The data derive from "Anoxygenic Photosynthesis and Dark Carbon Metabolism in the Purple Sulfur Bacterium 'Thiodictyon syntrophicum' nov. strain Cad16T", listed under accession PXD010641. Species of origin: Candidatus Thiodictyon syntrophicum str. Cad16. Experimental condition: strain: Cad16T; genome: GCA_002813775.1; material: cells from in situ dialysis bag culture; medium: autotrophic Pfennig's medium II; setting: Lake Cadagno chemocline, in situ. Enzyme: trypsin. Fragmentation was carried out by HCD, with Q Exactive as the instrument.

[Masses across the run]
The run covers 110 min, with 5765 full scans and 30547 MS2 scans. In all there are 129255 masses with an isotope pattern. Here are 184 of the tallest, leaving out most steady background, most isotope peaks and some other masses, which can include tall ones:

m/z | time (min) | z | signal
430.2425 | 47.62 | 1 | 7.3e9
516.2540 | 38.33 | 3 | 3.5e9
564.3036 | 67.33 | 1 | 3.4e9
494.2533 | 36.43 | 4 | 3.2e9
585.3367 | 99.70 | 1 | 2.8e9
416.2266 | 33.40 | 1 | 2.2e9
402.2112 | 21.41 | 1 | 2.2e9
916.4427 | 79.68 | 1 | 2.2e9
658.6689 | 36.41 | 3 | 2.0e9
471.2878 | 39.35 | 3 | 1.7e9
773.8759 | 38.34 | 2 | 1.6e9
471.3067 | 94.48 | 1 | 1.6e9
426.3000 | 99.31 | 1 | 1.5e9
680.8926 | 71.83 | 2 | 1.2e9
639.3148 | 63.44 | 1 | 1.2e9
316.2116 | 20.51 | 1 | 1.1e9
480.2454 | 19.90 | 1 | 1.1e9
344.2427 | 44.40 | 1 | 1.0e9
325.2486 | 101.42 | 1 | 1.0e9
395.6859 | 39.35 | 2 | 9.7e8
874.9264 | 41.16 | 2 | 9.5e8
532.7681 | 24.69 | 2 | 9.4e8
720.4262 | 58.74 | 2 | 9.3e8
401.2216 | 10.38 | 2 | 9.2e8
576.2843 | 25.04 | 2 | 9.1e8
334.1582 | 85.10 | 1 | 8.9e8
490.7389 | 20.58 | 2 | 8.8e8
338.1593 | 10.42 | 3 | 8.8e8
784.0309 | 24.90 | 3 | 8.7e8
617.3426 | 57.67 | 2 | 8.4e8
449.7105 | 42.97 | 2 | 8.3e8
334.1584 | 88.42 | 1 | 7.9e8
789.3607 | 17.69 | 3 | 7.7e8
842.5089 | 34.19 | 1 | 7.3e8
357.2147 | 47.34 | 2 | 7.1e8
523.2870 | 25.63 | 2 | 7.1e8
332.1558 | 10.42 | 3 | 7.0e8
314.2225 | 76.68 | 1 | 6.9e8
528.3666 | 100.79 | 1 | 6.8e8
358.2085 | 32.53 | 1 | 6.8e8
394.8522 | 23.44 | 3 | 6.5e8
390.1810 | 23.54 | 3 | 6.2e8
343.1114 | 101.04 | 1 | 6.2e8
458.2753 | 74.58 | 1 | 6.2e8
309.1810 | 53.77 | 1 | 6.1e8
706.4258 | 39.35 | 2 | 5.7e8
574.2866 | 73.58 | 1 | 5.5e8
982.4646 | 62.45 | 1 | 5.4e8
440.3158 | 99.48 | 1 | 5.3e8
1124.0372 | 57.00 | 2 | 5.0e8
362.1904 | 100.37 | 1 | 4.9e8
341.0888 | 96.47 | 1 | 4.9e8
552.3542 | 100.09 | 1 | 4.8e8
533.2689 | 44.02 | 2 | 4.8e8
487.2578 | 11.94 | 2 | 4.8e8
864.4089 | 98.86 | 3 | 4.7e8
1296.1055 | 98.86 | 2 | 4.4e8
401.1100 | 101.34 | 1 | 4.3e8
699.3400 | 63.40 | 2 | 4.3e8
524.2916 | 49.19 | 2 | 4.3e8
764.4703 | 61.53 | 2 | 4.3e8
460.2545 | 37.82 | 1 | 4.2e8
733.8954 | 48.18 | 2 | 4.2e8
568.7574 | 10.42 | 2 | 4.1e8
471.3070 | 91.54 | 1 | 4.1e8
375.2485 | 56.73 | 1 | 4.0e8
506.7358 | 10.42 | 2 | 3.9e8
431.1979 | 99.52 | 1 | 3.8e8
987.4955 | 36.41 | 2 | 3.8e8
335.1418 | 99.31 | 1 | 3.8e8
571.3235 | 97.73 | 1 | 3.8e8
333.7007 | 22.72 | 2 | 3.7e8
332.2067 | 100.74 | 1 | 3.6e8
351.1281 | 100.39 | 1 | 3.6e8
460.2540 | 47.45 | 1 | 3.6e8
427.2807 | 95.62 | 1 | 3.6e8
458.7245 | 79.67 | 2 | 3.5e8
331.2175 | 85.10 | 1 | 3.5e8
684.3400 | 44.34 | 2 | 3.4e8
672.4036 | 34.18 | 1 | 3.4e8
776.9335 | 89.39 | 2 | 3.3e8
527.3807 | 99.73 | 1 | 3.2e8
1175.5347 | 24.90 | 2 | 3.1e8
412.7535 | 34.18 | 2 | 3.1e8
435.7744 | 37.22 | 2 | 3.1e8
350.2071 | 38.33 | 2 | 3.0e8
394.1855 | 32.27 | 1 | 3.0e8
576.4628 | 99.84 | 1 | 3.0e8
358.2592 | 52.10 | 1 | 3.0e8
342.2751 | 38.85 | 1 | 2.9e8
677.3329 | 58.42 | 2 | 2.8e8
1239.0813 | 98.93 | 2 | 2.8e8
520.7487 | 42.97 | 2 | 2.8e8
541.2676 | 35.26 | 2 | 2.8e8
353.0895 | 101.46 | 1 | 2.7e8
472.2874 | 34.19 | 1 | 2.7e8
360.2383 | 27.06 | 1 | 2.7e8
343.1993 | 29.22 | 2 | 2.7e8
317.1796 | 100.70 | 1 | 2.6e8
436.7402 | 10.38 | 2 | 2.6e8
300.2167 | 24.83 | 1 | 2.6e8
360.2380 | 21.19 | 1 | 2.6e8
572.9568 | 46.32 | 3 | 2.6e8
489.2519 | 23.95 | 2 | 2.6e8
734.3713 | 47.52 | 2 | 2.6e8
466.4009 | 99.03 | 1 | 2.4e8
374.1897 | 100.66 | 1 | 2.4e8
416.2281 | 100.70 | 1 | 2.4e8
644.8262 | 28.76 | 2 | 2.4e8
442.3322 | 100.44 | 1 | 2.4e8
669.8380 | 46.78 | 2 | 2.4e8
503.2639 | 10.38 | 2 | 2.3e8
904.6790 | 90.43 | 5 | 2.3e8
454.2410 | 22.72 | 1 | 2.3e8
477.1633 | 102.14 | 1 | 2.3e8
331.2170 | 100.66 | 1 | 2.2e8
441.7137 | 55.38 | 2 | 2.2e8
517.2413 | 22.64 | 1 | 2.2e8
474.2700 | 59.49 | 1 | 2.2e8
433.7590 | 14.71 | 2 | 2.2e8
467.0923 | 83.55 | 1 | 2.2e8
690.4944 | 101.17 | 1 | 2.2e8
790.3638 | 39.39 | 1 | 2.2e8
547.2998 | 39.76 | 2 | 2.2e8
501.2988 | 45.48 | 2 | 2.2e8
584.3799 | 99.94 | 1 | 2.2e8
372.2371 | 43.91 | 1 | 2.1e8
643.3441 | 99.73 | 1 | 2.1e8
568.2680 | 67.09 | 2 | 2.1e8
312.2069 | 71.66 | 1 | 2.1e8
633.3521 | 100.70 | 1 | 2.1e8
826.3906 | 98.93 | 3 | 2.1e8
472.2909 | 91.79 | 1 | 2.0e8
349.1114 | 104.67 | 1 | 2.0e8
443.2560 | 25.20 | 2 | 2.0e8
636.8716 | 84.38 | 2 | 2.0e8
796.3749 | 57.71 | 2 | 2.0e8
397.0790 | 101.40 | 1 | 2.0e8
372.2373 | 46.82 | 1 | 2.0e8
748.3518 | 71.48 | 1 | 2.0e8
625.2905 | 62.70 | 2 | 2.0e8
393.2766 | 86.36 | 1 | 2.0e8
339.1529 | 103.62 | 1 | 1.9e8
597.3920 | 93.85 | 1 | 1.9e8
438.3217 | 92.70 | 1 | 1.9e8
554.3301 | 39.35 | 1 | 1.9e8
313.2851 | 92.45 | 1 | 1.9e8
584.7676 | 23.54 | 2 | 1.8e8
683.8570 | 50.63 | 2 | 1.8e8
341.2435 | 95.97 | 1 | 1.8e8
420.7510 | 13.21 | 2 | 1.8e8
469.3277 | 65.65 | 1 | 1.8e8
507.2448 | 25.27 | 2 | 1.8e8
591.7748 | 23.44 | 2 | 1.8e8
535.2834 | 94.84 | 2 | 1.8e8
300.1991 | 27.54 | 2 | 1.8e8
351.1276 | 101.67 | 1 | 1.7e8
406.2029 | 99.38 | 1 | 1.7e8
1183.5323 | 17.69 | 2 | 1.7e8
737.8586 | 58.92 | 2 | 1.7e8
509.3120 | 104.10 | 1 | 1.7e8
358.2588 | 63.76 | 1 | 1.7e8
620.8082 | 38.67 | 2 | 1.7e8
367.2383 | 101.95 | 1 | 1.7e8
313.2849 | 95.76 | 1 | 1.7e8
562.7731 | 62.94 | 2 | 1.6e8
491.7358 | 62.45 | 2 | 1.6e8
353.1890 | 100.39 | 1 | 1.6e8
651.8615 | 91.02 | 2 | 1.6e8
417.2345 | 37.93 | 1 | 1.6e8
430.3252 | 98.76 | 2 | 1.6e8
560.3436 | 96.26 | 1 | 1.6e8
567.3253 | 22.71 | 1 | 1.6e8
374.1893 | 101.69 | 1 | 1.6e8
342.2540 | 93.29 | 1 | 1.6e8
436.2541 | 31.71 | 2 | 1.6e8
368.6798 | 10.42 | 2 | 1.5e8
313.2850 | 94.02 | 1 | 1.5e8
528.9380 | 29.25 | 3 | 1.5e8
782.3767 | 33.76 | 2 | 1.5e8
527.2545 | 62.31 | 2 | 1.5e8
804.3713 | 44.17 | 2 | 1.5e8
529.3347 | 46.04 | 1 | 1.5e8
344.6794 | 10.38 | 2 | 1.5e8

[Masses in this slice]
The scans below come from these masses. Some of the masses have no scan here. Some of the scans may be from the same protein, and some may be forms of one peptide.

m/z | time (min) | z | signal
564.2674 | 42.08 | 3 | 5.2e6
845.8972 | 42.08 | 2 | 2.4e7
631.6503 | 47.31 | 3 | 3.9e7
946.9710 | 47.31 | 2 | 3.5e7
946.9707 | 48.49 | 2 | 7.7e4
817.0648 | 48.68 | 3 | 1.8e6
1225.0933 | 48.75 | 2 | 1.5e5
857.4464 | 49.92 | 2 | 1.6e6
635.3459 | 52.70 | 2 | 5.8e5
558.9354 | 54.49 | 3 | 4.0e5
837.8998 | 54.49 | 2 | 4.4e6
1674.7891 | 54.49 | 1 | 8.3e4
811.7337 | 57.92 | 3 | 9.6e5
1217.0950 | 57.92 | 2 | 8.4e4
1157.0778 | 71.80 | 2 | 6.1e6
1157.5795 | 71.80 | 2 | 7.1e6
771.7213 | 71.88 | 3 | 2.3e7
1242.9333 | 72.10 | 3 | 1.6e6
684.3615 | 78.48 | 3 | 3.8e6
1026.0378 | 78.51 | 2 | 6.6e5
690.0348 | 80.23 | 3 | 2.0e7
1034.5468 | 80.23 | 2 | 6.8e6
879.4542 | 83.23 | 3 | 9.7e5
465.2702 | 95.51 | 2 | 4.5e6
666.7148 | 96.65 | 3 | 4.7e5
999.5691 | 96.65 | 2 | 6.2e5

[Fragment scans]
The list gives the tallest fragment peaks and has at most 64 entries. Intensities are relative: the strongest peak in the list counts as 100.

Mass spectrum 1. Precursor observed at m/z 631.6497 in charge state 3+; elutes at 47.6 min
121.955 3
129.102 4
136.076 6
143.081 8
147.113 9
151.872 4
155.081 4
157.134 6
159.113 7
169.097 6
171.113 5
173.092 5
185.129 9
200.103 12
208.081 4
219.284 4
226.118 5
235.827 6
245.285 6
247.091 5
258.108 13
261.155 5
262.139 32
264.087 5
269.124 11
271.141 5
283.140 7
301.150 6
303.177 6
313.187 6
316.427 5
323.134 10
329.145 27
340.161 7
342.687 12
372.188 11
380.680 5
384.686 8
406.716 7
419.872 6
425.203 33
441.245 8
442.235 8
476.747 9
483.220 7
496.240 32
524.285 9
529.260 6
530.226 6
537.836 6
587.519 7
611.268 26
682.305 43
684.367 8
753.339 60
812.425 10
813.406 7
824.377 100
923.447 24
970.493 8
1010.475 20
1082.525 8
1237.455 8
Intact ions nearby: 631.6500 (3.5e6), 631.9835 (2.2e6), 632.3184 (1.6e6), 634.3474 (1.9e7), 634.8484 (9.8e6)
Putative IDs:
  LAQGATAAQASVAAADAYDK [99%]
From: Porin domain-containing protein (THSYN_28225, A0A2K8UHC5, Candidatus Thiodictyon)
Fragment ions: 147.113 [y1] | 262.139 [y2] | 425.203 [y3] | 496.240 [y4] | 611.268 [y5] | 682.305 [y6] | 753.339 [y7] | 824.377 [y8] | 923.447 [y9] | 1010.475 [y10] | 185.129 [b2] | 313.187 [b3] | 441.245 [b5] | 684.367 [b8] | 812.425 [b9] | 970.493 [b11] | 129.102 [y1-H2O] | 524.285 [b6-H2O] | 157.134 [a2] | 143.081 [AA internal] | 155.081 [AT-H2O internal] | 171.113 [VA internal] | 173.092 [AT internal] | 200.103 [AQ internal] | 258.108 [AAD internal] | 271.141 [AAQ internal] | 301.150 [GATA internal] | 329.145 [AAAD internal] | 372.188 [TAAQ internal] | 136.076 [imm. Y]

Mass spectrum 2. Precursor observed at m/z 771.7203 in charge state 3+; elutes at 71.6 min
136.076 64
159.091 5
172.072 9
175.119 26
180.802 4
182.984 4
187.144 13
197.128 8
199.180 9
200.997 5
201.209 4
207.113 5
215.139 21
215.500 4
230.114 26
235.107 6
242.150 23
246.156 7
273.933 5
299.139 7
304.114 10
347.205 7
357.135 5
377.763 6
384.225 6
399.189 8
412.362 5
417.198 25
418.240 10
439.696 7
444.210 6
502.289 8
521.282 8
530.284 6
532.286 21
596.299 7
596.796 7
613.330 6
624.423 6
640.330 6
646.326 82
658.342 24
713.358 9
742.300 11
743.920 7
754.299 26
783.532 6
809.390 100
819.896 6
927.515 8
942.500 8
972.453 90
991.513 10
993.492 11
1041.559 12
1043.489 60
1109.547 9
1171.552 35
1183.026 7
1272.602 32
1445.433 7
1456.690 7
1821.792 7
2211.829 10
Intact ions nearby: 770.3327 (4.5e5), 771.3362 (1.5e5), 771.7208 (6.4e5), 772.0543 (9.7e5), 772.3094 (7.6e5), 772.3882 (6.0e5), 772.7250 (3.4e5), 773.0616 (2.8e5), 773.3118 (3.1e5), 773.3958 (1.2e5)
Putative IDs:
  LTSDLQIGNVTQAYYNNATAR [99%]
From: Porin domain-containing protein (THSYN_28225, A0A2K8UHC5, Candidatus Thiodictyon)
Fragment ions: 175.119 [y1] | 246.156 [y2] | 347.205 [y3] | 418.240 [y4] | 532.286 [y5] | 646.326 [y6] | 809.390 [y7] | 972.453 [y8] | 1043.489 [y9] | 1171.552 [y10] | 1272.602 [y11] | 215.139 [b2] | 417.198 [b4] | 530.284 [b5] | 658.342 [b6] | 942.500 [b9] | 1041.559 [b10] | 819.896 [y15-NH3 2+] | 197.128 [b2-H2O] | 399.189 [b4-H2O] | 640.330 [b6-H2O] | 187.144 [a2] | 502.289 [a5] | 172.072 [GN internal] | 207.113 [AY-CO internal] | 230.114 [TQ internal] | 235.107 [AY internal] | 242.150 [LQ internal] | 304.114 [TSD internal] | 384.225 [IGNV internal] | 444.210 [SDLQ internal] | 136.076 [imm. Y]

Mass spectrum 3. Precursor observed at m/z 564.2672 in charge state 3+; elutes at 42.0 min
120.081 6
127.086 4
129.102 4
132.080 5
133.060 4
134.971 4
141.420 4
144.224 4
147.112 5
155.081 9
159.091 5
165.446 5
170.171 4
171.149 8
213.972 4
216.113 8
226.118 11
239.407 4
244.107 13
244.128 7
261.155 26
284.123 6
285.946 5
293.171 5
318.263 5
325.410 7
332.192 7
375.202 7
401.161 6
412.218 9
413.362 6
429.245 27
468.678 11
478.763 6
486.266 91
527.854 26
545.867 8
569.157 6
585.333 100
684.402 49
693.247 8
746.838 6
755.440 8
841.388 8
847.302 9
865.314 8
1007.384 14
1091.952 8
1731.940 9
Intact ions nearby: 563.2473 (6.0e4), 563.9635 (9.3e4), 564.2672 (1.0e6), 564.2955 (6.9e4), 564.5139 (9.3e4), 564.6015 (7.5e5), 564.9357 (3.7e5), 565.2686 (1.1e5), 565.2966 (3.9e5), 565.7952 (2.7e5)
Putative IDs:
  GWGM(ox)DTSNAAVVGPANK [99%]
From: Porin domain-containing protein (THSYN_28225, A0A2K8UHC5, Candidatus Thiodictyon)
Fragment ions: 147.112 [y1] | 261.155 [y2] | 332.192 [y3] | 429.245 [y4] | 486.266 [y5] | 585.333 [y6] | 293.171 [y6 2+] | 684.402 [y7] | 755.440 [y8] | 244.107 [b2] | 865.314 [b8] | 1007.384 [b10] | 129.102 [y1-H2O] | 244.128 [y2-NH3] | 412.218 [y4-NH3] | 847.302 [b8-H2O] | 216.113 [a2] | 127.086 [GP-CO internal] | 155.081 [GP internal] | 226.118 [GPA internal] | 159.091 [imm. W]

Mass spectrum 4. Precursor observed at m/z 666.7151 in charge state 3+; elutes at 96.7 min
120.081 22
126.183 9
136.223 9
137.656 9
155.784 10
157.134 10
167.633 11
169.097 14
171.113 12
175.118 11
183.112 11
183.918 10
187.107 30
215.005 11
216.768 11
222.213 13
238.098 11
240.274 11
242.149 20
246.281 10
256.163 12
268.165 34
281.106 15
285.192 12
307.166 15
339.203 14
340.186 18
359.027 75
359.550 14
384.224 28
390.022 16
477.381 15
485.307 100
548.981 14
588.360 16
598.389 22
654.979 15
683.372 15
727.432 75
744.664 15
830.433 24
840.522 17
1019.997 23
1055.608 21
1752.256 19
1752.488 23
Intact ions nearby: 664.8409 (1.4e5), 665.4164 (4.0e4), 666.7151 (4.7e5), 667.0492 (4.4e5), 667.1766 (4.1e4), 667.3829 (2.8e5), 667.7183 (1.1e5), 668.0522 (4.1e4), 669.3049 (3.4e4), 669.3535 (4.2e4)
Putative IDs:
  IGAAALADFINTLEIPAVAK [99%]
From: Adenylosuccinate lyase (THSYN_10445, A0A2K8U709, Candidatus Thiodictyon)
Fragment ions: 485.307 [y5] | 598.389 [y6] | 727.432 [y7] | 840.522 [y8] | 1055.608 [y10] | 171.113 [b2] | 242.149 [b3] | 384.224 [b5] | 683.372 [b8] | 830.433 [b9] | 256.163 [AAL internal] | 268.165 [PAV internal] | 339.203 [PAVA internal] | 340.186 [EIP internal] | 120.081 [imm. F]

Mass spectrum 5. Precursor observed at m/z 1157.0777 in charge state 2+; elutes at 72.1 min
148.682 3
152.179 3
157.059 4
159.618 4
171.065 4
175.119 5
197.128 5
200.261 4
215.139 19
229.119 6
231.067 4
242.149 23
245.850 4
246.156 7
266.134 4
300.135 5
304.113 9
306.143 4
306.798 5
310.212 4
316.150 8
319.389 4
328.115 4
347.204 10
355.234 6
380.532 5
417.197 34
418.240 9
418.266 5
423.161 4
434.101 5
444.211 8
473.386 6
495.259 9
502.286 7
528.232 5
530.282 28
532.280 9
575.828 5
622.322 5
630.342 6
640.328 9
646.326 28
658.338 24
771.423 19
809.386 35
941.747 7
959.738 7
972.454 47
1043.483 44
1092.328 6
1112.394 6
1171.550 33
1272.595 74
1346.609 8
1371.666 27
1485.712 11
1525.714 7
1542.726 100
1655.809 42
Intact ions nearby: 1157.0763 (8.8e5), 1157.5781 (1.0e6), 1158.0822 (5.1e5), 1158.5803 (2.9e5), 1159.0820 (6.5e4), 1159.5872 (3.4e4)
Same neutral mass as scan 2, at another charge. The peaks in common include that scan's y4, y5, y6, y7, y8, y9, y10 and y11.
Putative IDs:
  LTSDLQIGNVTQAYYNNATAR [99%]
From: Porin domain-containing protein (THSYN_28225, A0A2K8UHC5, Candidatus Thiodictyon)
Fragment ions: 175.119 [y1] | 246.156 [y2] | 347.204 [y3] | 418.240 [y4] | 532.280 [y5] | 646.326 [y6] | 809.386 [y7] | 972.454 [y8] | 1043.483 [y9] | 1171.550 [y10] | 1272.595 [y11] | 1371.666 [y12] | 1485.712 [y13] | 1542.726 [y14] | 1655.809 [y15] | 215.139 [b2] | 417.197 [b4] | 530.282 [b5] | 658.338 [b6] | 771.423 [b7] | 1525.714 [y14-NH3] | 197.128 [b2-H2O] | 640.328 [b6-H2O] | 502.286 [a5] | 630.342 [a6] | 229.119 [DL internal] | 242.149 [LQ internal] | 304.113 [TSD internal] | 316.150 [SDL internal] | 355.234 [LQI internal] | 444.211 [SDLQ internal]

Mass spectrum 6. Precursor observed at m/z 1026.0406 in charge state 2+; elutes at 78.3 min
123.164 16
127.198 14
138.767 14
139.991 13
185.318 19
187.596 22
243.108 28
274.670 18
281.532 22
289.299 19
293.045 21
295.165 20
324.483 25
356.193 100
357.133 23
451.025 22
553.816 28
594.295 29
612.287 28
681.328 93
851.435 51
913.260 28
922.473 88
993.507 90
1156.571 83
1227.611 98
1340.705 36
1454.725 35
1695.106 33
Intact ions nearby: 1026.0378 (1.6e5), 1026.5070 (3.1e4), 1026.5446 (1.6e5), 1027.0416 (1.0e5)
Putative IDs:
  LNQLQNLAYAAAVSGAYQR [99%]
From: Porin domain-containing protein (THSYN_28225, A0A2K8UHC5, Candidatus Thiodictyon)
Fragment ions: 594.295 [y5] | 681.328 [y6] | 851.435 [y8] | 922.473 [y9] | 993.507 [y10] | 1156.571 [y11] | 1227.611 [y12] | 1340.705 [y13] | 1454.725 [y14] | 356.193 [b3] | 243.108 [NQ internal]

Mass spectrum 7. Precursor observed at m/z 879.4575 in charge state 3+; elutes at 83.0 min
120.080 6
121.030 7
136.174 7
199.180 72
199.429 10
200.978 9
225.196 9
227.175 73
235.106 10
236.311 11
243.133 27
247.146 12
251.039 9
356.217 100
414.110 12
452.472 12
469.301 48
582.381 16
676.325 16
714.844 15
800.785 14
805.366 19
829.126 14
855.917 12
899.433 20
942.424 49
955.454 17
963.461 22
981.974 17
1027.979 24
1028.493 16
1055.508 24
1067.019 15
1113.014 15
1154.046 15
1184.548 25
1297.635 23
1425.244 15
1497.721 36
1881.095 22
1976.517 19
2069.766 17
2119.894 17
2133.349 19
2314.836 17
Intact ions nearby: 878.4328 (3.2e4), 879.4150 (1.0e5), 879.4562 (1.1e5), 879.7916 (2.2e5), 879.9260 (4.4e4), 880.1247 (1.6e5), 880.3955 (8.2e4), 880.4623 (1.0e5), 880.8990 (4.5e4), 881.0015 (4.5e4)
Putative IDs:
  LIELLEQSNVAEIEIHEGEESVR [90%]
From: Biotin carboxyl carrier protein of acetyl-CoA carboxylase (THSYN_28625, A0A2K8UG30, Candidatus Thiodictyon)
Fragment ions: 676.325 [y6] | 805.366 [y7] | 942.424 [y8] | 1055.508 [y9] | 1184.548 [y10] | 1297.635 [y11] | 1497.721 [y13] | 855.917 [y15 2+] | 899.433 [y16 2+] | 963.461 [y17 2+] | 1027.979 [y18 2+] | 227.175 [b2] | 356.217 [b3] | 469.301 [b4] | 582.381 [b5] | 199.180 [a2] | 243.133 [IE internal]

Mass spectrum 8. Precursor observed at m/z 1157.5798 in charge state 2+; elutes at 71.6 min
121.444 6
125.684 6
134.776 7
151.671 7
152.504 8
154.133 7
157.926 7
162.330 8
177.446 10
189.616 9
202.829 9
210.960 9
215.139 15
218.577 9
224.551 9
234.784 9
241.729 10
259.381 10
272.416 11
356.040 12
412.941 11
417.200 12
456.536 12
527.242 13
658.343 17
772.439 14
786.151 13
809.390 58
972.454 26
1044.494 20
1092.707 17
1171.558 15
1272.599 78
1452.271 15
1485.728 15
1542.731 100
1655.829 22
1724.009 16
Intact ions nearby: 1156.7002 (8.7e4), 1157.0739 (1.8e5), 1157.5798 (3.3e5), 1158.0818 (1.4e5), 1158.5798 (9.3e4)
Putative IDs:
  LTSDLQIGNVTQAYYNNATAR with an M+1 precursor [90%]
From: Porin domain-containing protein (THSYN_28225, A0A2K8UHC5, Candidatus Thiodictyon)
Fragment ions: 809.390 [y7] | 972.454 [y8] | 1171.558 [y10] | 1272.599 [y11] | 1485.728 [y13] | 1542.731 [y14] | 1655.829 [y15] | 215.139 [b2] | 417.200 [b4] | 658.343 [b6]

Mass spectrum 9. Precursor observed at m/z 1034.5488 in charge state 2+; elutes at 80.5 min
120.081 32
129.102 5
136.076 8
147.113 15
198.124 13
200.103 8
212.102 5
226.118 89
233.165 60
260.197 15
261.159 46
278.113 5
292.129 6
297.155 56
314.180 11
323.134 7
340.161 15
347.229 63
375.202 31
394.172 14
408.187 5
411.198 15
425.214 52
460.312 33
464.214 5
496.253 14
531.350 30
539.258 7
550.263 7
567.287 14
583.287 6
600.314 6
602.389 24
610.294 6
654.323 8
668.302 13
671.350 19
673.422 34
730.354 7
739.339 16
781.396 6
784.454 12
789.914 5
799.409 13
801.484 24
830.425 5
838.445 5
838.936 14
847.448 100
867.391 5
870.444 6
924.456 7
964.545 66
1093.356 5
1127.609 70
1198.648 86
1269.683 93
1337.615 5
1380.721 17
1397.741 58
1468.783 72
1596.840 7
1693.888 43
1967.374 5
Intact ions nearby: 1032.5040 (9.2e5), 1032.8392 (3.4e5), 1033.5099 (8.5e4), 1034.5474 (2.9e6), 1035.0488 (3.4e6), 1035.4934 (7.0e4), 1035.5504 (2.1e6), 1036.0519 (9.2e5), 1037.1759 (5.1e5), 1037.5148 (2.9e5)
Putative IDs:
  FLNPQAQAAYYQAAAISLK [99%]
From: Porin domain-containing protein (THSYN_28225, A0A2K8UHC5, Candidatus Thiodictyon)
Fragment ions: 147.113 [y1] | 260.197 [y2] | 347.229 [y3] | 460.312 [y4] | 531.350 [y5] | 602.389 [y6] | 673.422 [y7] | 801.484 [y8] | 964.545 [y9] | 1127.609 [y10] | 1198.648 [y11] | 1269.683 [y12] | 1397.741 [y13] | 1468.783 [y14] | 1596.840 [y15] | 1693.888 [y16] | 847.448 [y16 2+] | 261.159 [b2] | 375.202 [b3] | 600.314 [b5] | 671.350 [b6] | 799.409 [b7] | 870.444 [b8] | 129.102 [y1-H2O] | 784.454 [y8-NH3] | 1380.721 [y13-NH3] | 789.914 [y15-H2O 2+] | 838.445 [y16-H2O 2+] | 838.936 [y16-NH3 2+] | 583.287 [b5-NH3] | 654.323 [b6-NH3] | 781.396 [b7-H2O] | 924.456 [b9-NH3] | 233.165 [a2] | 198.124 [PQ-CO internal] | 200.103 [QA internal] | 212.102 [NP internal] | 226.118 [PQ internal] | 292.129 [YQ internal] | 297.155 [PQA internal] | 340.161 [NPQ internal] | 411.198 [NPQA internal] | 425.214 [PQAQ internal] | 496.253 [PQAQA internal] | 567.287 [PQAQAA internal] | 120.081 [imm. F] | 136.076 [imm. Y]

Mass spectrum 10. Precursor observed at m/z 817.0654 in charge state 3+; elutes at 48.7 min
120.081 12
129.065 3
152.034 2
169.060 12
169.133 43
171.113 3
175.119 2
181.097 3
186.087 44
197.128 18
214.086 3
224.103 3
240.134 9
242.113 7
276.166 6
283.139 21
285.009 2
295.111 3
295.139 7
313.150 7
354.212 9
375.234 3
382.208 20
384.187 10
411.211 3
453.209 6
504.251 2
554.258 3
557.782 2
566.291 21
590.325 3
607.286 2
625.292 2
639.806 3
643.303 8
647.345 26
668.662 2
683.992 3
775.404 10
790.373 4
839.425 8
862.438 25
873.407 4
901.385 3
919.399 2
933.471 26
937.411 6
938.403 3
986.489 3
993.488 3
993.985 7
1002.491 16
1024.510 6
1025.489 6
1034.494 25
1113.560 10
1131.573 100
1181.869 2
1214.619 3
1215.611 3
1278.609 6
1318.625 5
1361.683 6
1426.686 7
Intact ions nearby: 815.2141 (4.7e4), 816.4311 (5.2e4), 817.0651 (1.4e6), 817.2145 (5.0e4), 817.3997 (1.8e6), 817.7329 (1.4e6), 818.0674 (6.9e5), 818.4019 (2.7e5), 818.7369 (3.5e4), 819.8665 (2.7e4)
Putative IDs:
  GQPVPGSAASTAFM(ox)PTASQGSQVTR [99%]
From: Porin domain-containing protein (THSYN_28225, A0A2K8UHC5, Candidatus Thiodictyon)
Fragment ions: 175.119 [y1] | 276.166 [y2] | 375.234 [y3] | 590.325 [y5] | 647.345 [y6] | 775.404 [y7] | 862.438 [y8] | 933.471 [y9] | 1131.573 [y11] | 566.291 [y11 2+] | 1278.609 [y12] | 639.806 [y12 2+] | 1034.494 [y21 2+] | 186.087 [b2] | 283.139 [b3] | 382.208 [b4] | 1024.510 [b12] | 1113.560 [y11-H2O] | 557.782 [y11-NH3 2+] | 1361.683 [y13-CH4SO] | 790.373 [y15-H2O 2+] | 1002.491 [y21-CH4SO 2+] | 1025.489 [y21-H2O 2+] | 169.060 [b2-NH3] | 354.212 [a4] | 169.133 [PV-CO internal] | 197.128 [PV internal] | 224.103 [PGS-H2O internal] | 242.113 [PGS internal] | 295.111 [FM(ox) internal] | 313.150 [PGSA internal] | 384.187 [PGSAA internal] | 120.081 [imm. F]

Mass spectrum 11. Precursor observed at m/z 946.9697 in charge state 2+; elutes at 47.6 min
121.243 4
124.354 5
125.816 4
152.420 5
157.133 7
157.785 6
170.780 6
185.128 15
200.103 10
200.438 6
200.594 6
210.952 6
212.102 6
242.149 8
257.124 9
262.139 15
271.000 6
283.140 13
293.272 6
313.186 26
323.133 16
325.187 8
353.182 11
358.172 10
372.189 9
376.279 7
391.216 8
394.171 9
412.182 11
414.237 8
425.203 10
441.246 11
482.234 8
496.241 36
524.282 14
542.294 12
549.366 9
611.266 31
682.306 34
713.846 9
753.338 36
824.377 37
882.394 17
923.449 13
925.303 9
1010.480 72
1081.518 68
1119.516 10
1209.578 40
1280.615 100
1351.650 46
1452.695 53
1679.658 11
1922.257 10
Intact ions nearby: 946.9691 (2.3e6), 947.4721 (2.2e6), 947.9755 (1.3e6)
The same neutral mass as scan 1, at another charge and at about the same time. The peaks in common include that scan's y3, y4, y5, y6, y7, y8, y9 and y10.
Putative IDs:
  LAQGATAAQASVAAADAYDK [99%]
From: Porin domain-containing protein (THSYN_28225, A0A2K8UHC5, Candidatus Thiodictyon)
Fragment ions: 262.139 [y2] | 425.203 [y3] | 496.241 [y4] | 611.266 [y5] | 682.306 [y6] | 753.338 [y7] | 824.377 [y8] | 923.449 [y9] | 1010.480 [y10] | 1081.518 [y11] | 1209.578 [y12] | 1280.615 [y13] | 1351.650 [y14] | 1452.695 [y15] | 185.128 [b2] | 313.186 [b3] | 441.246 [b5] | 542.294 [b6] | 353.182 [b4-NH3] | 524.282 [b6-H2O] | 157.133 [a2] | 200.103 [AQ internal] | 242.149 [VAA internal] | 257.124 [AQG internal] | 358.172 [QGAT internal] | 372.189 [TAAQ internal]

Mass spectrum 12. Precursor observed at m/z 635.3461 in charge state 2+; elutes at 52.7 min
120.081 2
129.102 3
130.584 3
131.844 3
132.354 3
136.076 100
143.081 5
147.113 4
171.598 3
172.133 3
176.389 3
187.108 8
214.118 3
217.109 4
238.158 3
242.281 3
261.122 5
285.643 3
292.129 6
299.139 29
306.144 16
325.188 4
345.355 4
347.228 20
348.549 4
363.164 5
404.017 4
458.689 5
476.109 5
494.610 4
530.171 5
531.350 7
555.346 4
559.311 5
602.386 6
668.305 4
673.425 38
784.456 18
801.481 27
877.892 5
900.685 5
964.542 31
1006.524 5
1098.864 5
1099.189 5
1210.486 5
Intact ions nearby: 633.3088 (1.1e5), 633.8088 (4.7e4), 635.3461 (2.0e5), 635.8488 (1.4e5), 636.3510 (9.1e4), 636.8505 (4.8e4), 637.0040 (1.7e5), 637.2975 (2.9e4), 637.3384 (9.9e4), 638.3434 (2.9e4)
Compared with scan 9, the neutral mass is about 798.41 Da lighter. Recurring here: that scan's y1, y3, y5, y6, y7, y8 and y9.
Putative IDs:
  AAYYQAAAISLK [99%]
From: Porin domain-containing protein (THSYN_28225, A0A2K8UHC5, Candidatus Thiodictyon)
Fragment ions: 147.113 [y1] | 347.228 [y3] | 531.350 [y5] | 602.386 [y6] | 673.425 [y7] | 801.481 [y8] | 964.542 [y9] | 143.081 [b2] | 306.144 [b3] | 668.305 [b6] | 129.102 [y1-H2O] | 784.456 [y8-NH3] | 214.118 [AAA internal] | 292.129 [YQ internal] | 363.164 [YQA internal] | 136.076 [imm. Y]

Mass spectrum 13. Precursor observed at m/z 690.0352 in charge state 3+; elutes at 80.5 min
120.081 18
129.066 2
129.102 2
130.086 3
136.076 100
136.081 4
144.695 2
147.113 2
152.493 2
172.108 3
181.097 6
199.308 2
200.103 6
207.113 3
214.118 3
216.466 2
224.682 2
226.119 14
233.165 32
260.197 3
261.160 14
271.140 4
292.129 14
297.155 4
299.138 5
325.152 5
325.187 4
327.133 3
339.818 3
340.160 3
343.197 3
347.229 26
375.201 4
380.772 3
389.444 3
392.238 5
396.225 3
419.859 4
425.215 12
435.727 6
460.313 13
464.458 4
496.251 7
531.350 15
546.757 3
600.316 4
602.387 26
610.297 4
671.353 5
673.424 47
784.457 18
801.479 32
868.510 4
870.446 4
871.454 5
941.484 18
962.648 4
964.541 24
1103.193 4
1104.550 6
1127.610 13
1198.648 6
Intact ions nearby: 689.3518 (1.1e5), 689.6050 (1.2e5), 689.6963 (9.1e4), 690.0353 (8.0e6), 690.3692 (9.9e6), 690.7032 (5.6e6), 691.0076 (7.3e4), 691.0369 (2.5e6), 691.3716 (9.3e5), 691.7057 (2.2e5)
Same neutral mass as scan 9, in a different charge state and at about the same time. The peaks in common include that scan's y4, y5, y6, y7, y8, y9, y10 and y11.
Putative IDs:
  FLNPQAQAAYYQAAAISLK [99%]
From: Porin domain-containing protein (THSYN_28225, A0A2K8UHC5, Candidatus Thiodictyon)
Fragment ions: 147.113 [y1] | 260.197 [y2] | 347.229 [y3] | 460.313 [y4] | 531.350 [y5] | 602.387 [y6] | 673.424 [y7] | 801.479 [y8] | 964.541 [y9] | 1127.610 [y10] | 1198.648 [y11] | 261.160 [b2] | 375.201 [b3] | 600.316 [b5] | 671.353 [b6] | 870.446 [b8] | 941.484 [b9] | 1104.550 [b10] | 129.102 [y1-H2O] | 130.086 [y1-NH3] | 784.457 [y8-NH3] | 392.238 [y8-H2O 2+] | 233.165 [a2] | 172.108 [QA-CO internal] | 200.103 [QA internal] | 214.118 [AAA internal] | 226.119 [PQ internal] | 271.140 [AQA internal] | 292.129 [YQ internal] | 297.155 [PQA internal] | 299.138 [YY-CO internal] | 325.187 [LNP internal] | 327.133 [YY internal] | 340.160 [NPQ internal] | 343.197 [AAIS internal] | 425.215 [PQAQ internal] | 496.251 [PQAQA internal] | 120.081 [imm. F] | 136.076 [imm. Y]

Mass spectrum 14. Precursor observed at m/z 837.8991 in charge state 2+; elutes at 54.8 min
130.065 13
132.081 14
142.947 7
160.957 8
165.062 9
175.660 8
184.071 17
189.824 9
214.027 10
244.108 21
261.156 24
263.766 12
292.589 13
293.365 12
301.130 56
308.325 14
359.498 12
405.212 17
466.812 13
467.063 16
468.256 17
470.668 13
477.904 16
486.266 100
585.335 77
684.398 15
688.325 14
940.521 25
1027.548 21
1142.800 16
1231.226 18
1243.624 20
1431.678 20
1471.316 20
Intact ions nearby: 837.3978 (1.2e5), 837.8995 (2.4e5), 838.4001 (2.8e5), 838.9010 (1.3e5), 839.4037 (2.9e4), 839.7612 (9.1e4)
Relative to scan 3, this peptide measures about 16.00 Da lighter. Recurring here: that scan's b2, y2, y5, y6 and y7.
Putative IDs:
  GWGMDTSNAAVVGPANK [99%]
From: Porin domain-containing protein (THSYN_28225, A0A2K8UHC5, Candidatus Thiodictyon)
Fragment ions: 261.156 [y2] | 486.266 [y5] | 585.335 [y6] | 684.398 [y7] | 940.521 [y10] | 1027.548 [y11] | 1243.624 [y13] | 1431.678 [y15] | 244.108 [b2] | 301.130 [b3]

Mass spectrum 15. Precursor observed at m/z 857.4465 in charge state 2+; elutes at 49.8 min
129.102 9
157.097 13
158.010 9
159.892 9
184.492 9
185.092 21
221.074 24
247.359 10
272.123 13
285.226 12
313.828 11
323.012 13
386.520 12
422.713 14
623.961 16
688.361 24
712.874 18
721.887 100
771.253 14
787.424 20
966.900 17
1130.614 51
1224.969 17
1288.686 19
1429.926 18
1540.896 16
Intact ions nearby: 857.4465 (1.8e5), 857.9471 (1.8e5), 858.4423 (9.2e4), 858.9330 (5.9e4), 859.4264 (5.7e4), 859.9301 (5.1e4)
Putative IDs:
  SPSPGTGPFVVEGQQVK [90%]
From: Biotin carboxyl carrier protein of acetyl-CoA carboxylase (THSYN_28625, A0A2K8UG30, Candidatus Thiodictyon)
Fragment ions: 688.361 [y6] | 787.424 [y7] | 1130.614 [y10] | 1288.686 [y12] | 721.887 [y14 2+] | 185.092 [b2] | 272.123 [b3] | 129.102 [y1-H2O] | 712.874 [y14-H2O 2+] | 157.097 [a2]

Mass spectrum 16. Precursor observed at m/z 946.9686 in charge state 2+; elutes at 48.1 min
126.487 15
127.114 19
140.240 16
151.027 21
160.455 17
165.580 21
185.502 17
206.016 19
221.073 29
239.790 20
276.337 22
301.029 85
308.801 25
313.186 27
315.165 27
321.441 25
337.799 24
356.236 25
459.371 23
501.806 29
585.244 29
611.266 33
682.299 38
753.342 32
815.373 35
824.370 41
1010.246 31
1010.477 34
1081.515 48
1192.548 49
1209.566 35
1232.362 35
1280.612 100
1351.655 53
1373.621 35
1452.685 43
Same precursor as scan 11. The peaks in common include scan 11's y7, y8, y10, y11, y12, y13, y14 and y15.
Putative IDs:
  LAQGATAAQASVAAADAYDK [99%]
From: Porin domain-containing protein (THSYN_28225, A0A2K8UHC5, Candidatus Thiodictyon)
Fragment ions: 611.266 [y5] | 682.299 [y6] | 753.342 [y7] | 824.370 [y8] | 1010.477 [y10] | 1081.515 [y11] | 1209.566 [y12] | 1280.612 [y13] | 1351.655 [y14] | 1452.685 [y15] | 313.186 [b3] | 1192.548 [y12-NH3] | 315.165 [ATAA internal]

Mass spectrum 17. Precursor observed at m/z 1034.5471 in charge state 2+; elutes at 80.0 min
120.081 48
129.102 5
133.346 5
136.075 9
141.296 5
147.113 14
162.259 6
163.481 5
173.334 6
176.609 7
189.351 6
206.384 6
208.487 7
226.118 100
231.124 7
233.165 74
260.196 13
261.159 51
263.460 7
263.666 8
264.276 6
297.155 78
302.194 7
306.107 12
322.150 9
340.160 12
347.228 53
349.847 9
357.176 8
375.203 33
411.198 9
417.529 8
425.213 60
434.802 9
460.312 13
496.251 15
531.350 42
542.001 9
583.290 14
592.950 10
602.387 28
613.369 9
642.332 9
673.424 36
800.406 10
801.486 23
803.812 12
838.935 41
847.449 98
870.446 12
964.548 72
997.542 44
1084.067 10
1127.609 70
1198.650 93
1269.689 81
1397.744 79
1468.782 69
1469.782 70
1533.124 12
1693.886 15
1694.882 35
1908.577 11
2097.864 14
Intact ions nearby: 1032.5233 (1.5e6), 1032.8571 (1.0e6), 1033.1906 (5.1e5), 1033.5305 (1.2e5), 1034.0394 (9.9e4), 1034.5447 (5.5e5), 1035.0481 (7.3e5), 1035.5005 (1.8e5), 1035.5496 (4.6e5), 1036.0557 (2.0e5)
The same precursor as scan 9. Recurring here: that scan's y9, y10, y11, y12, y13, y14, y16 and y16 2+.
Putative IDs:
  FLNPQAQAAYYQAAAISLK [99%]
From: Porin domain-containing protein (THSYN_28225, A0A2K8UHC5, Candidatus Thiodictyon)
Fragment ions: 147.113 [y1] | 260.196 [y2] | 347.228 [y3] | 460.312 [y4] | 531.350 [y5] | 602.387 [y6] | 673.424 [y7] | 801.486 [y8] | 964.548 [y9] | 1127.609 [y10] | 1198.650 [y11] | 1269.689 [y12] | 1397.744 [y13] | 1468.782 [y14] | 1693.886 [y16] | 847.449 [y16 2+] | 261.159 [b2] | 375.203 [b3] | 870.446 [b8] | 129.102 [y1-H2O] | 838.935 [y16-NH3 2+] | 583.290 [b5-NH3] | 233.165 [a2] | 226.118 [PQ internal] | 297.155 [PQA internal] | 340.160 [NPQ internal] | 411.198 [NPQA internal] | 425.213 [PQAQ internal] | 496.251 [PQAQA internal] | 120.081 [imm. F] | 136.075 [imm. Y] | 1469.782 [y14 13C]

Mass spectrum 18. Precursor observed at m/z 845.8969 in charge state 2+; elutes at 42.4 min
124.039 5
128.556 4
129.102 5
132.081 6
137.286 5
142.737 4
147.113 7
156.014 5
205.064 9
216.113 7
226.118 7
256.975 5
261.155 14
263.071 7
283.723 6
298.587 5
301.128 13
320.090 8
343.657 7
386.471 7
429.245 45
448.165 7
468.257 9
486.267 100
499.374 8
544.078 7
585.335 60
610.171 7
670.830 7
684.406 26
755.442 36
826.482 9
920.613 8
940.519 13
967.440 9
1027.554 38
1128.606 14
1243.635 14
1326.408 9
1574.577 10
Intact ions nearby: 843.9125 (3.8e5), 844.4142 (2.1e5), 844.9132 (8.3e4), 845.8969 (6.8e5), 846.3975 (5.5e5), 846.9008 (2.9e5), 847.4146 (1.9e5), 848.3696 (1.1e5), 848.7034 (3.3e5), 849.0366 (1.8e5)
Same neutral mass as scan 3, in a different charge state and at about the same time. Shared peaks include that scan's y1, y2, y4, y5, y6, y7 and y8.
Putative IDs:
  GWGM(ox)DTSNAAVVGPANK [99%]
From: Porin domain-containing protein (THSYN_28225, A0A2K8UHC5, Candidatus Thiodictyon)
Fragment ions: 147.113 [y1] | 261.155 [y2] | 429.245 [y4] | 486.267 [y5] | 585.335 [y6] | 684.406 [y7] | 755.442 [y8] | 826.482 [y9] | 940.519 [y10] | 1027.554 [y11] | 1128.606 [y12] | 1243.635 [y13] | 301.128 [b3] | 448.165 [b4] | 129.102 [y1-H2O] | 216.113 [a2] | 205.064 [GM(ox) internal] | 226.118 [GPA internal] | 263.071 [M(ox)D internal] | 320.090 [GM(ox)D internal]

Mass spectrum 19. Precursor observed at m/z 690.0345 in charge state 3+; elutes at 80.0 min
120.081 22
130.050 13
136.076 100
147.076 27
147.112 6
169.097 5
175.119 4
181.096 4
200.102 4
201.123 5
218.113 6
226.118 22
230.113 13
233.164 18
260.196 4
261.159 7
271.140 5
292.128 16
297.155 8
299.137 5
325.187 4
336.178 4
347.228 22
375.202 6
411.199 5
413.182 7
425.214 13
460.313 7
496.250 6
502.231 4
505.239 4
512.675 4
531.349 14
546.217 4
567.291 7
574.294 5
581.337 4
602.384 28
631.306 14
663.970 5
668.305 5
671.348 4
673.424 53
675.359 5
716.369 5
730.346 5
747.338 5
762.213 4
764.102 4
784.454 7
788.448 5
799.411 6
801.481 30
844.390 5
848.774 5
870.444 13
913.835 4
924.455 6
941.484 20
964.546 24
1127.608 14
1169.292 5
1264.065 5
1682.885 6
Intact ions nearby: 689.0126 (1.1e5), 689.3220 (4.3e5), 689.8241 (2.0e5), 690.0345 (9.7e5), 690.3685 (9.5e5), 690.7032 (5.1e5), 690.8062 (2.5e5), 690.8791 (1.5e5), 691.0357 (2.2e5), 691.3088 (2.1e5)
The same neutral mass as scan 9, at another charge. Shared peaks include scan 9's y3, y4, y5, y6, y7, y8, y9 and y10.
Putative IDs:
  FLNPQAQAAYYQAAAISLK [99%]
From: Porin domain-containing protein (THSYN_28225, A0A2K8UHC5, Candidatus Thiodictyon)
Fragment ions: 147.112 [y1] | 260.196 [y2] | 347.228 [y3] | 460.313 [y4] | 531.349 [y5] | 602.384 [y6] | 673.424 [y7] | 801.481 [y8] | 964.546 [y9] | 1127.608 [y10] | 261.159 [b2] | 375.202 [b3] | 671.348 [b6] | 799.411 [b7] | 870.444 [b8] | 941.484 [b9] | 784.454 [y8-NH3] | 924.455 [b9-NH3] | 233.164 [a2] | 200.102 [QA internal] | 201.123 [IS internal] | 226.118 [PQ internal] | 271.140 [AQA internal] | 292.128 [YQ internal] | 297.155 [PQA internal] | 325.187 [LNP internal] | 411.199 [NPQA internal] | 425.214 [PQAQ internal] | 496.250 [PQAQA internal] | 567.291 [PQAQAA internal] | 120.081 [imm. F] | 136.076 [imm. Y]

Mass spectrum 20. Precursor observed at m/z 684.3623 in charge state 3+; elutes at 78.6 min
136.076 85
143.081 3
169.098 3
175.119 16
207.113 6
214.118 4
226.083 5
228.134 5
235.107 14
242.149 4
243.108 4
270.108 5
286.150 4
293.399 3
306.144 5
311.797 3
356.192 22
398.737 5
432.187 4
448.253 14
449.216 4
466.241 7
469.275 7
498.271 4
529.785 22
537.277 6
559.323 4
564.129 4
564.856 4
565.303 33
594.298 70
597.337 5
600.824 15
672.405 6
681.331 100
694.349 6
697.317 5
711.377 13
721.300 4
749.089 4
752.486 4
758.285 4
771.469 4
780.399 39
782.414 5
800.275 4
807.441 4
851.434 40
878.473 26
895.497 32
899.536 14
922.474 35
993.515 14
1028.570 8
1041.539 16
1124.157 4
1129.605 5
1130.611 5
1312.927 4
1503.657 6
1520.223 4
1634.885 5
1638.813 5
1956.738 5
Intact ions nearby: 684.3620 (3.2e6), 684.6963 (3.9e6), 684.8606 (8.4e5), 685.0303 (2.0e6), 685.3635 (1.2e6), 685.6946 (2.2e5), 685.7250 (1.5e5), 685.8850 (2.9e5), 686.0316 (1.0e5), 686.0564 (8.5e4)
Same neutral mass as scan 6, in a different charge state and at about the same time. The peaks in common include that scan's b3, y5, y6, y8, y9 and y10.
Putative IDs:
  LNQLQNLAYAAAVSGAYQR [99%]
From: Porin domain-containing protein (THSYN_28225, A0A2K8UHC5, Candidatus Thiodictyon)
Fragment ions: 175.119 [y1] | 466.241 [y3] | 537.277 [y4] | 594.298 [y5] | 681.331 [y6] | 780.399 [y7] | 851.434 [y8] | 922.474 [y9] | 993.515 [y10] | 228.134 [b2] | 356.192 [b3] | 469.275 [b4] | 597.337 [b5] | 711.377 [b6] | 895.497 [b8] | 1129.605 [b10] | 286.150 [y2-NH3] | 449.216 [y3-NH3] | 694.349 [b6-NH3] | 807.441 [b7-NH3] | 878.473 [b8-NH3] | 1041.539 [b9-NH3] | 143.081 [AA internal] | 207.113 [AY-CO internal] | 214.118 [AAA internal] | 235.107 [AY internal] | 242.149 [QL internal] | 243.108 [NQ internal] | 306.144 [AYA internal] | 136.076 [imm. Y] | 1130.611 [b10 13C]

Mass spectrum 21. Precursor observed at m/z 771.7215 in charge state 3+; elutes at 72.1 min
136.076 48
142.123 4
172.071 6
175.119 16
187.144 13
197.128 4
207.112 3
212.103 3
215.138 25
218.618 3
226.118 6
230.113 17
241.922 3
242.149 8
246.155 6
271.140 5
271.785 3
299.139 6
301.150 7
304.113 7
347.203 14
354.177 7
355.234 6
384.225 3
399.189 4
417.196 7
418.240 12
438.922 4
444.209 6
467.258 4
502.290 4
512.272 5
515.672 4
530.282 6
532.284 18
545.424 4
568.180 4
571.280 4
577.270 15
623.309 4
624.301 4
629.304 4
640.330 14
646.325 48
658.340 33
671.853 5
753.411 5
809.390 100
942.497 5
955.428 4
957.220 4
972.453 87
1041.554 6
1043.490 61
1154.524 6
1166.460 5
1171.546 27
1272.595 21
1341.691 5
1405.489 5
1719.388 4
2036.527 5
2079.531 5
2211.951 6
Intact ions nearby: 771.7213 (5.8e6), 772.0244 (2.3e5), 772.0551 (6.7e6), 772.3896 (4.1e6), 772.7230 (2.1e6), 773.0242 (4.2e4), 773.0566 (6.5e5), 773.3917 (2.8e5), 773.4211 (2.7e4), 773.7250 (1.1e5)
Same neutral mass as scan 5, at another charge and at about the same time. The peaks in common include scan 5's y4, y5, y6, y7, y8, y9, y10 and y11.
Putative IDs:
  LTSDLQIGNVTQAYYNNATAR [99%]
From: Porin domain-containing protein (THSYN_28225, A0A2K8UHC5, Candidatus Thiodictyon)
Fragment ions: 175.119 [y1] | 246.155 [y2] | 347.203 [y3] | 418.240 [y4] | 532.284 [y5] | 646.325 [y6] | 809.390 [y7] | 972.453 [y8] | 1043.490 [y9] | 1171.546 [y10] | 1272.595 [y11] | 215.138 [b2] | 417.196 [b4] | 530.282 [b5] | 658.340 [b6] | 1041.554 [b10] | 1341.691 [b13] | 629.304 [y6-NH3] | 955.428 [y8-NH3] | 1154.524 [y10-NH3] | 577.270 [y10-H2O 2+] | 197.128 [b2-H2O] | 399.189 [b4-H2O] | 512.272 [b5-H2O] | 640.330 [b6-H2O] | 753.411 [b7-H2O] | 187.144 [a2] | 502.290 [a5] | 172.071 [GN internal] | 212.103 [TQ-H2O internal] | 230.113 [TQ internal] | 242.149 [LQ internal] | 271.140 [GNV internal] | 301.150 [TQA internal] | 304.113 [TSD internal] | 355.234 [LQI internal] | 384.225 [IGNV internal] | 444.209 [SDLQ internal] | 136.076 [imm. Y]

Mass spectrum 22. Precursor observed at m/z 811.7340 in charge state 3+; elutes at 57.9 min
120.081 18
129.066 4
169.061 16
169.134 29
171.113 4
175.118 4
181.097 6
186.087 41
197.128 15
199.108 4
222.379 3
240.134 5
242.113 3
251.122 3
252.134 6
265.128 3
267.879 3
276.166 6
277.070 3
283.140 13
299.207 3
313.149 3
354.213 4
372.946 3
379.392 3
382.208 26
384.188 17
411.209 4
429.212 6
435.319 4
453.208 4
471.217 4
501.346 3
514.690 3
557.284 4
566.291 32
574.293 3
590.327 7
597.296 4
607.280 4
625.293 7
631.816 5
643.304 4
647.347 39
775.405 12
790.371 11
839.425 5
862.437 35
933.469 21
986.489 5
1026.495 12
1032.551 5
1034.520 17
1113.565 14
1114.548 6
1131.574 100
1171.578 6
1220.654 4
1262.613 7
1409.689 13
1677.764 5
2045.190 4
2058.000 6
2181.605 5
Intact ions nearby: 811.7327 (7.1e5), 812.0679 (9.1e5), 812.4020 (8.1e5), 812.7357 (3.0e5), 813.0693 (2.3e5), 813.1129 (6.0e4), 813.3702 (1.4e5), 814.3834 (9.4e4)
Compared with scan 10, the neutral mass is about 15.99 Da lighter. Recurring here: scan 10's y2, y5, y6, y7, y8, y9, y11 and y11 2+. Moved by the same mass, divided by the ion's charge: that scan's y12 to 1262.613, y12 2+ to 631.816, y21 2+ to 1026.495.
Putative IDs:
  GQPVPGSAASTAFMPTASQGSQVTR [99%]
From: Porin domain-containing protein (THSYN_28225, A0A2K8UHC5, Candidatus Thiodictyon)
Fragment ions: 175.118 [y1] | 276.166 [y2] | 590.327 [y5] | 647.347 [y6] | 775.405 [y7] | 862.437 [y8] | 933.469 [y9] | 1034.520 [y10] | 1131.574 [y11] | 566.291 [y11 2+] | 1262.613 [y12] | 631.816 [y12 2+] | 1409.689 [y13] | 1026.495 [y21 2+] | 186.087 [b2] | 283.140 [b3] | 382.208 [b4] | 1171.578 [b13] | 1113.565 [y11-H2O] | 1114.548 [y11-NH3] | 557.284 [y11-H2O 2+] | 169.061 [b2-NH3] | 265.128 [b3-H2O] | 354.213 [a4] | 169.134 [PV-CO internal] | 171.113 [PT-CO internal] | 181.097 [PT-H2O internal] | 197.128 [PV internal] | 199.108 [PT internal] | 242.113 [PGS internal] | 313.149 [PGSA internal] | 384.188 [PGSAA internal] | 471.217 [PGSAAS internal] | 120.081 [imm. F]

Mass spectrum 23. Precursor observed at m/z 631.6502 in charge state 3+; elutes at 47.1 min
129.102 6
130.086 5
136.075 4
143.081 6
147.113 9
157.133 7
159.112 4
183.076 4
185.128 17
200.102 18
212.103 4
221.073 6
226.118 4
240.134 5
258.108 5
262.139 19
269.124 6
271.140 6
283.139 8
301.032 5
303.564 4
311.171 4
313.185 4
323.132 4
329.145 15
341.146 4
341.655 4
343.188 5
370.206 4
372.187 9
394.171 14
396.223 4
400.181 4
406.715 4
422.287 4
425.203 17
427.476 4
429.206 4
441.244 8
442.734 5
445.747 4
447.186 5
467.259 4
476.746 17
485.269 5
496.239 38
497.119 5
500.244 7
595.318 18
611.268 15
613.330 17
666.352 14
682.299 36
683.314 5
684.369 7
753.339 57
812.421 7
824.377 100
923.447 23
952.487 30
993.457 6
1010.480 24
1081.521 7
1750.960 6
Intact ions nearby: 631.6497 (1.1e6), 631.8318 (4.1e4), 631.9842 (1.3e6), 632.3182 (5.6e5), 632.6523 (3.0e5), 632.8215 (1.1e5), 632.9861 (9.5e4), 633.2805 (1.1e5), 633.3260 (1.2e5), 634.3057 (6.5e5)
The same precursor as scan 1. Recurring here: that scan's y3, y4, y5, y6, y7, y8, y9 and y10.
Putative IDs:
  LAQGATAAQASVAAADAYDK [99%]
From: Porin domain-containing protein (THSYN_28225, A0A2K8UHC5, Candidatus Thiodictyon)
Fragment ions: 147.113 [y1] | 262.139 [y2] | 425.203 [y3] | 496.239 [y4] | 611.268 [y5] | 682.299 [y6] | 341.655 [y6 2+] | 753.339 [y7] | 824.377 [y8] | 923.447 [y9] | 1010.480 [y10] | 1081.521 [y11] | 185.128 [b2] | 313.185 [b3] | 370.206 [b4] | 441.244 [b5] | 613.330 [b7] | 684.369 [b8] | 812.421 [b9] | 129.102 [y1-H2O] | 130.086 [y1-NH3] | 993.457 [y10-NH3] | 595.318 [b7-H2O] | 666.352 [b8-H2O] | 952.487 [b11-H2O] | 157.133 [a2] | 143.081 [AA internal] | 200.102 [AQ internal] | 258.108 [AAD internal] | 271.140 [AAQ internal] | 329.145 [AAAD internal] | 372.187 [TAAQ internal] | 136.075 [imm. Y]

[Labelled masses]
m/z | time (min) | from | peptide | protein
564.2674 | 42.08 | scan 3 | GWGM(ox)DTSNAAVVGPANK | Porin domain-containing protein (A0A2K8UHC5)
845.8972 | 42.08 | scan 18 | GWGM(ox)DTSNAAVVGPANK | Porin domain-containing protein (A0A2K8UHC5)
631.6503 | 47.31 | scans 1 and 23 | LAQGATAAQASVAAADAYDK | Porin domain-containing protein (A0A2K8UHC5)
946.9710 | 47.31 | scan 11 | LAQGATAAQASVAAADAYDK | Porin domain-containing protein (A0A2K8UHC5)
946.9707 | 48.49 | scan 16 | LAQGATAAQASVAAADAYDK | Porin domain-containing protein (A0A2K8UHC5)
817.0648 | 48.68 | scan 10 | GQPVPGSAASTAFM(ox)PTASQGSQVTR | Porin domain-containing protein (A0A2K8UHC5)
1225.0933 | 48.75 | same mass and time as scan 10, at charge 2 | GQPVPGSAASTAFM(ox)PTASQGSQVTR | Porin domain-containing protein (A0A2K8UHC5)
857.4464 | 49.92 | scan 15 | SPSPGTGPFVVEGQQVK | Biotin carboxyl carrier protein of acetyl-CoA carboxylase (A0A2K8UG30)
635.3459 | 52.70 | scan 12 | AAYYQAAAISLK | Porin domain-containing protein (A0A2K8UHC5)
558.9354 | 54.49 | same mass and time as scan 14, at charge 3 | GWGMDTSNAAVVGPANK | Porin domain-containing protein (A0A2K8UHC5)
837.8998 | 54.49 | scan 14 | GWGMDTSNAAVVGPANK | Porin domain-containing protein (A0A2K8UHC5)
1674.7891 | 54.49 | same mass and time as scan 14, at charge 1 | GWGMDTSNAAVVGPANK | Porin domain-containing protein (A0A2K8UHC5)
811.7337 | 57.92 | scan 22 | GQPVPGSAASTAFMPTASQGSQVTR | Porin domain-containing protein (A0A2K8UHC5)
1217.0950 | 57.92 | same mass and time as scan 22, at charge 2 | GQPVPGSAASTAFMPTASQGSQVTR | Porin domain-containing protein (A0A2K8UHC5)
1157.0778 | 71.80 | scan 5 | LTSDLQIGNVTQAYYNNATAR | Porin domain-containing protein (A0A2K8UHC5)
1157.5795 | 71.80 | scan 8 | LTSDLQIGNVTQAYYNNATAR with an M+1 precursor | Porin domain-containing protein (A0A2K8UHC5)
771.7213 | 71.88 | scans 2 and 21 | LTSDLQIGNVTQAYYNNATAR | Porin domain-containing protein (A0A2K8UHC5)
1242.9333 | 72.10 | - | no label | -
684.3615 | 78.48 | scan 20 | LNQLQNLAYAAAVSGAYQR | Porin domain-containing protein (A0A2K8UHC5)
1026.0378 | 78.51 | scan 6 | LNQLQNLAYAAAVSGAYQR | Porin domain-containing protein (A0A2K8UHC5)
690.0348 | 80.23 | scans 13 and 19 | FLNPQAQAAYYQAAAISLK | Porin domain-containing protein (A0A2K8UHC5)
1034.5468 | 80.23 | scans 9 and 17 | FLNPQAQAAYYQAAAISLK | Porin domain-containing protein (A0A2K8UHC5)
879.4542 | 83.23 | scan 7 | LIELLEQSNVAEIEIHEGEESVR | Biotin carboxyl carrier protein of acetyl-CoA carboxylase (A0A2K8UG30)
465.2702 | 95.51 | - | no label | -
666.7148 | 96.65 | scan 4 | IGAAALADFINTLEIPAVAK | Adenylosuccinate lyase (A0A2K8U709)
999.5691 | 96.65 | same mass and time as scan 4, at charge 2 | IGAAALADFINTLEIPAVAK | Adenylosuccinate lyase (A0A2K8U709)

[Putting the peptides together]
- Scans 1, 2, 3, 5, 6, 8, 9, 10, 11, 12, 13, 14, 16, 17, 18, 19, 20, 21, 22 and 23: 7 peptides of Porin domain-containing protein (THSYN_28225, A0A2K8UHC5, Candidatus Thiodictyon). These scans cover residues 22-65, 111-130, 174-213 and 219-235 of its 563 residues.
- Scans 7 and 15: 2 peptides of Biotin carboxyl carrier protein of acetyl-CoA carboxylase (THSYN_28625, A0A2K8UG30, Candidatus Thiodictyon). These scans cover residues 9-31 and 91-107 of its 153 residues.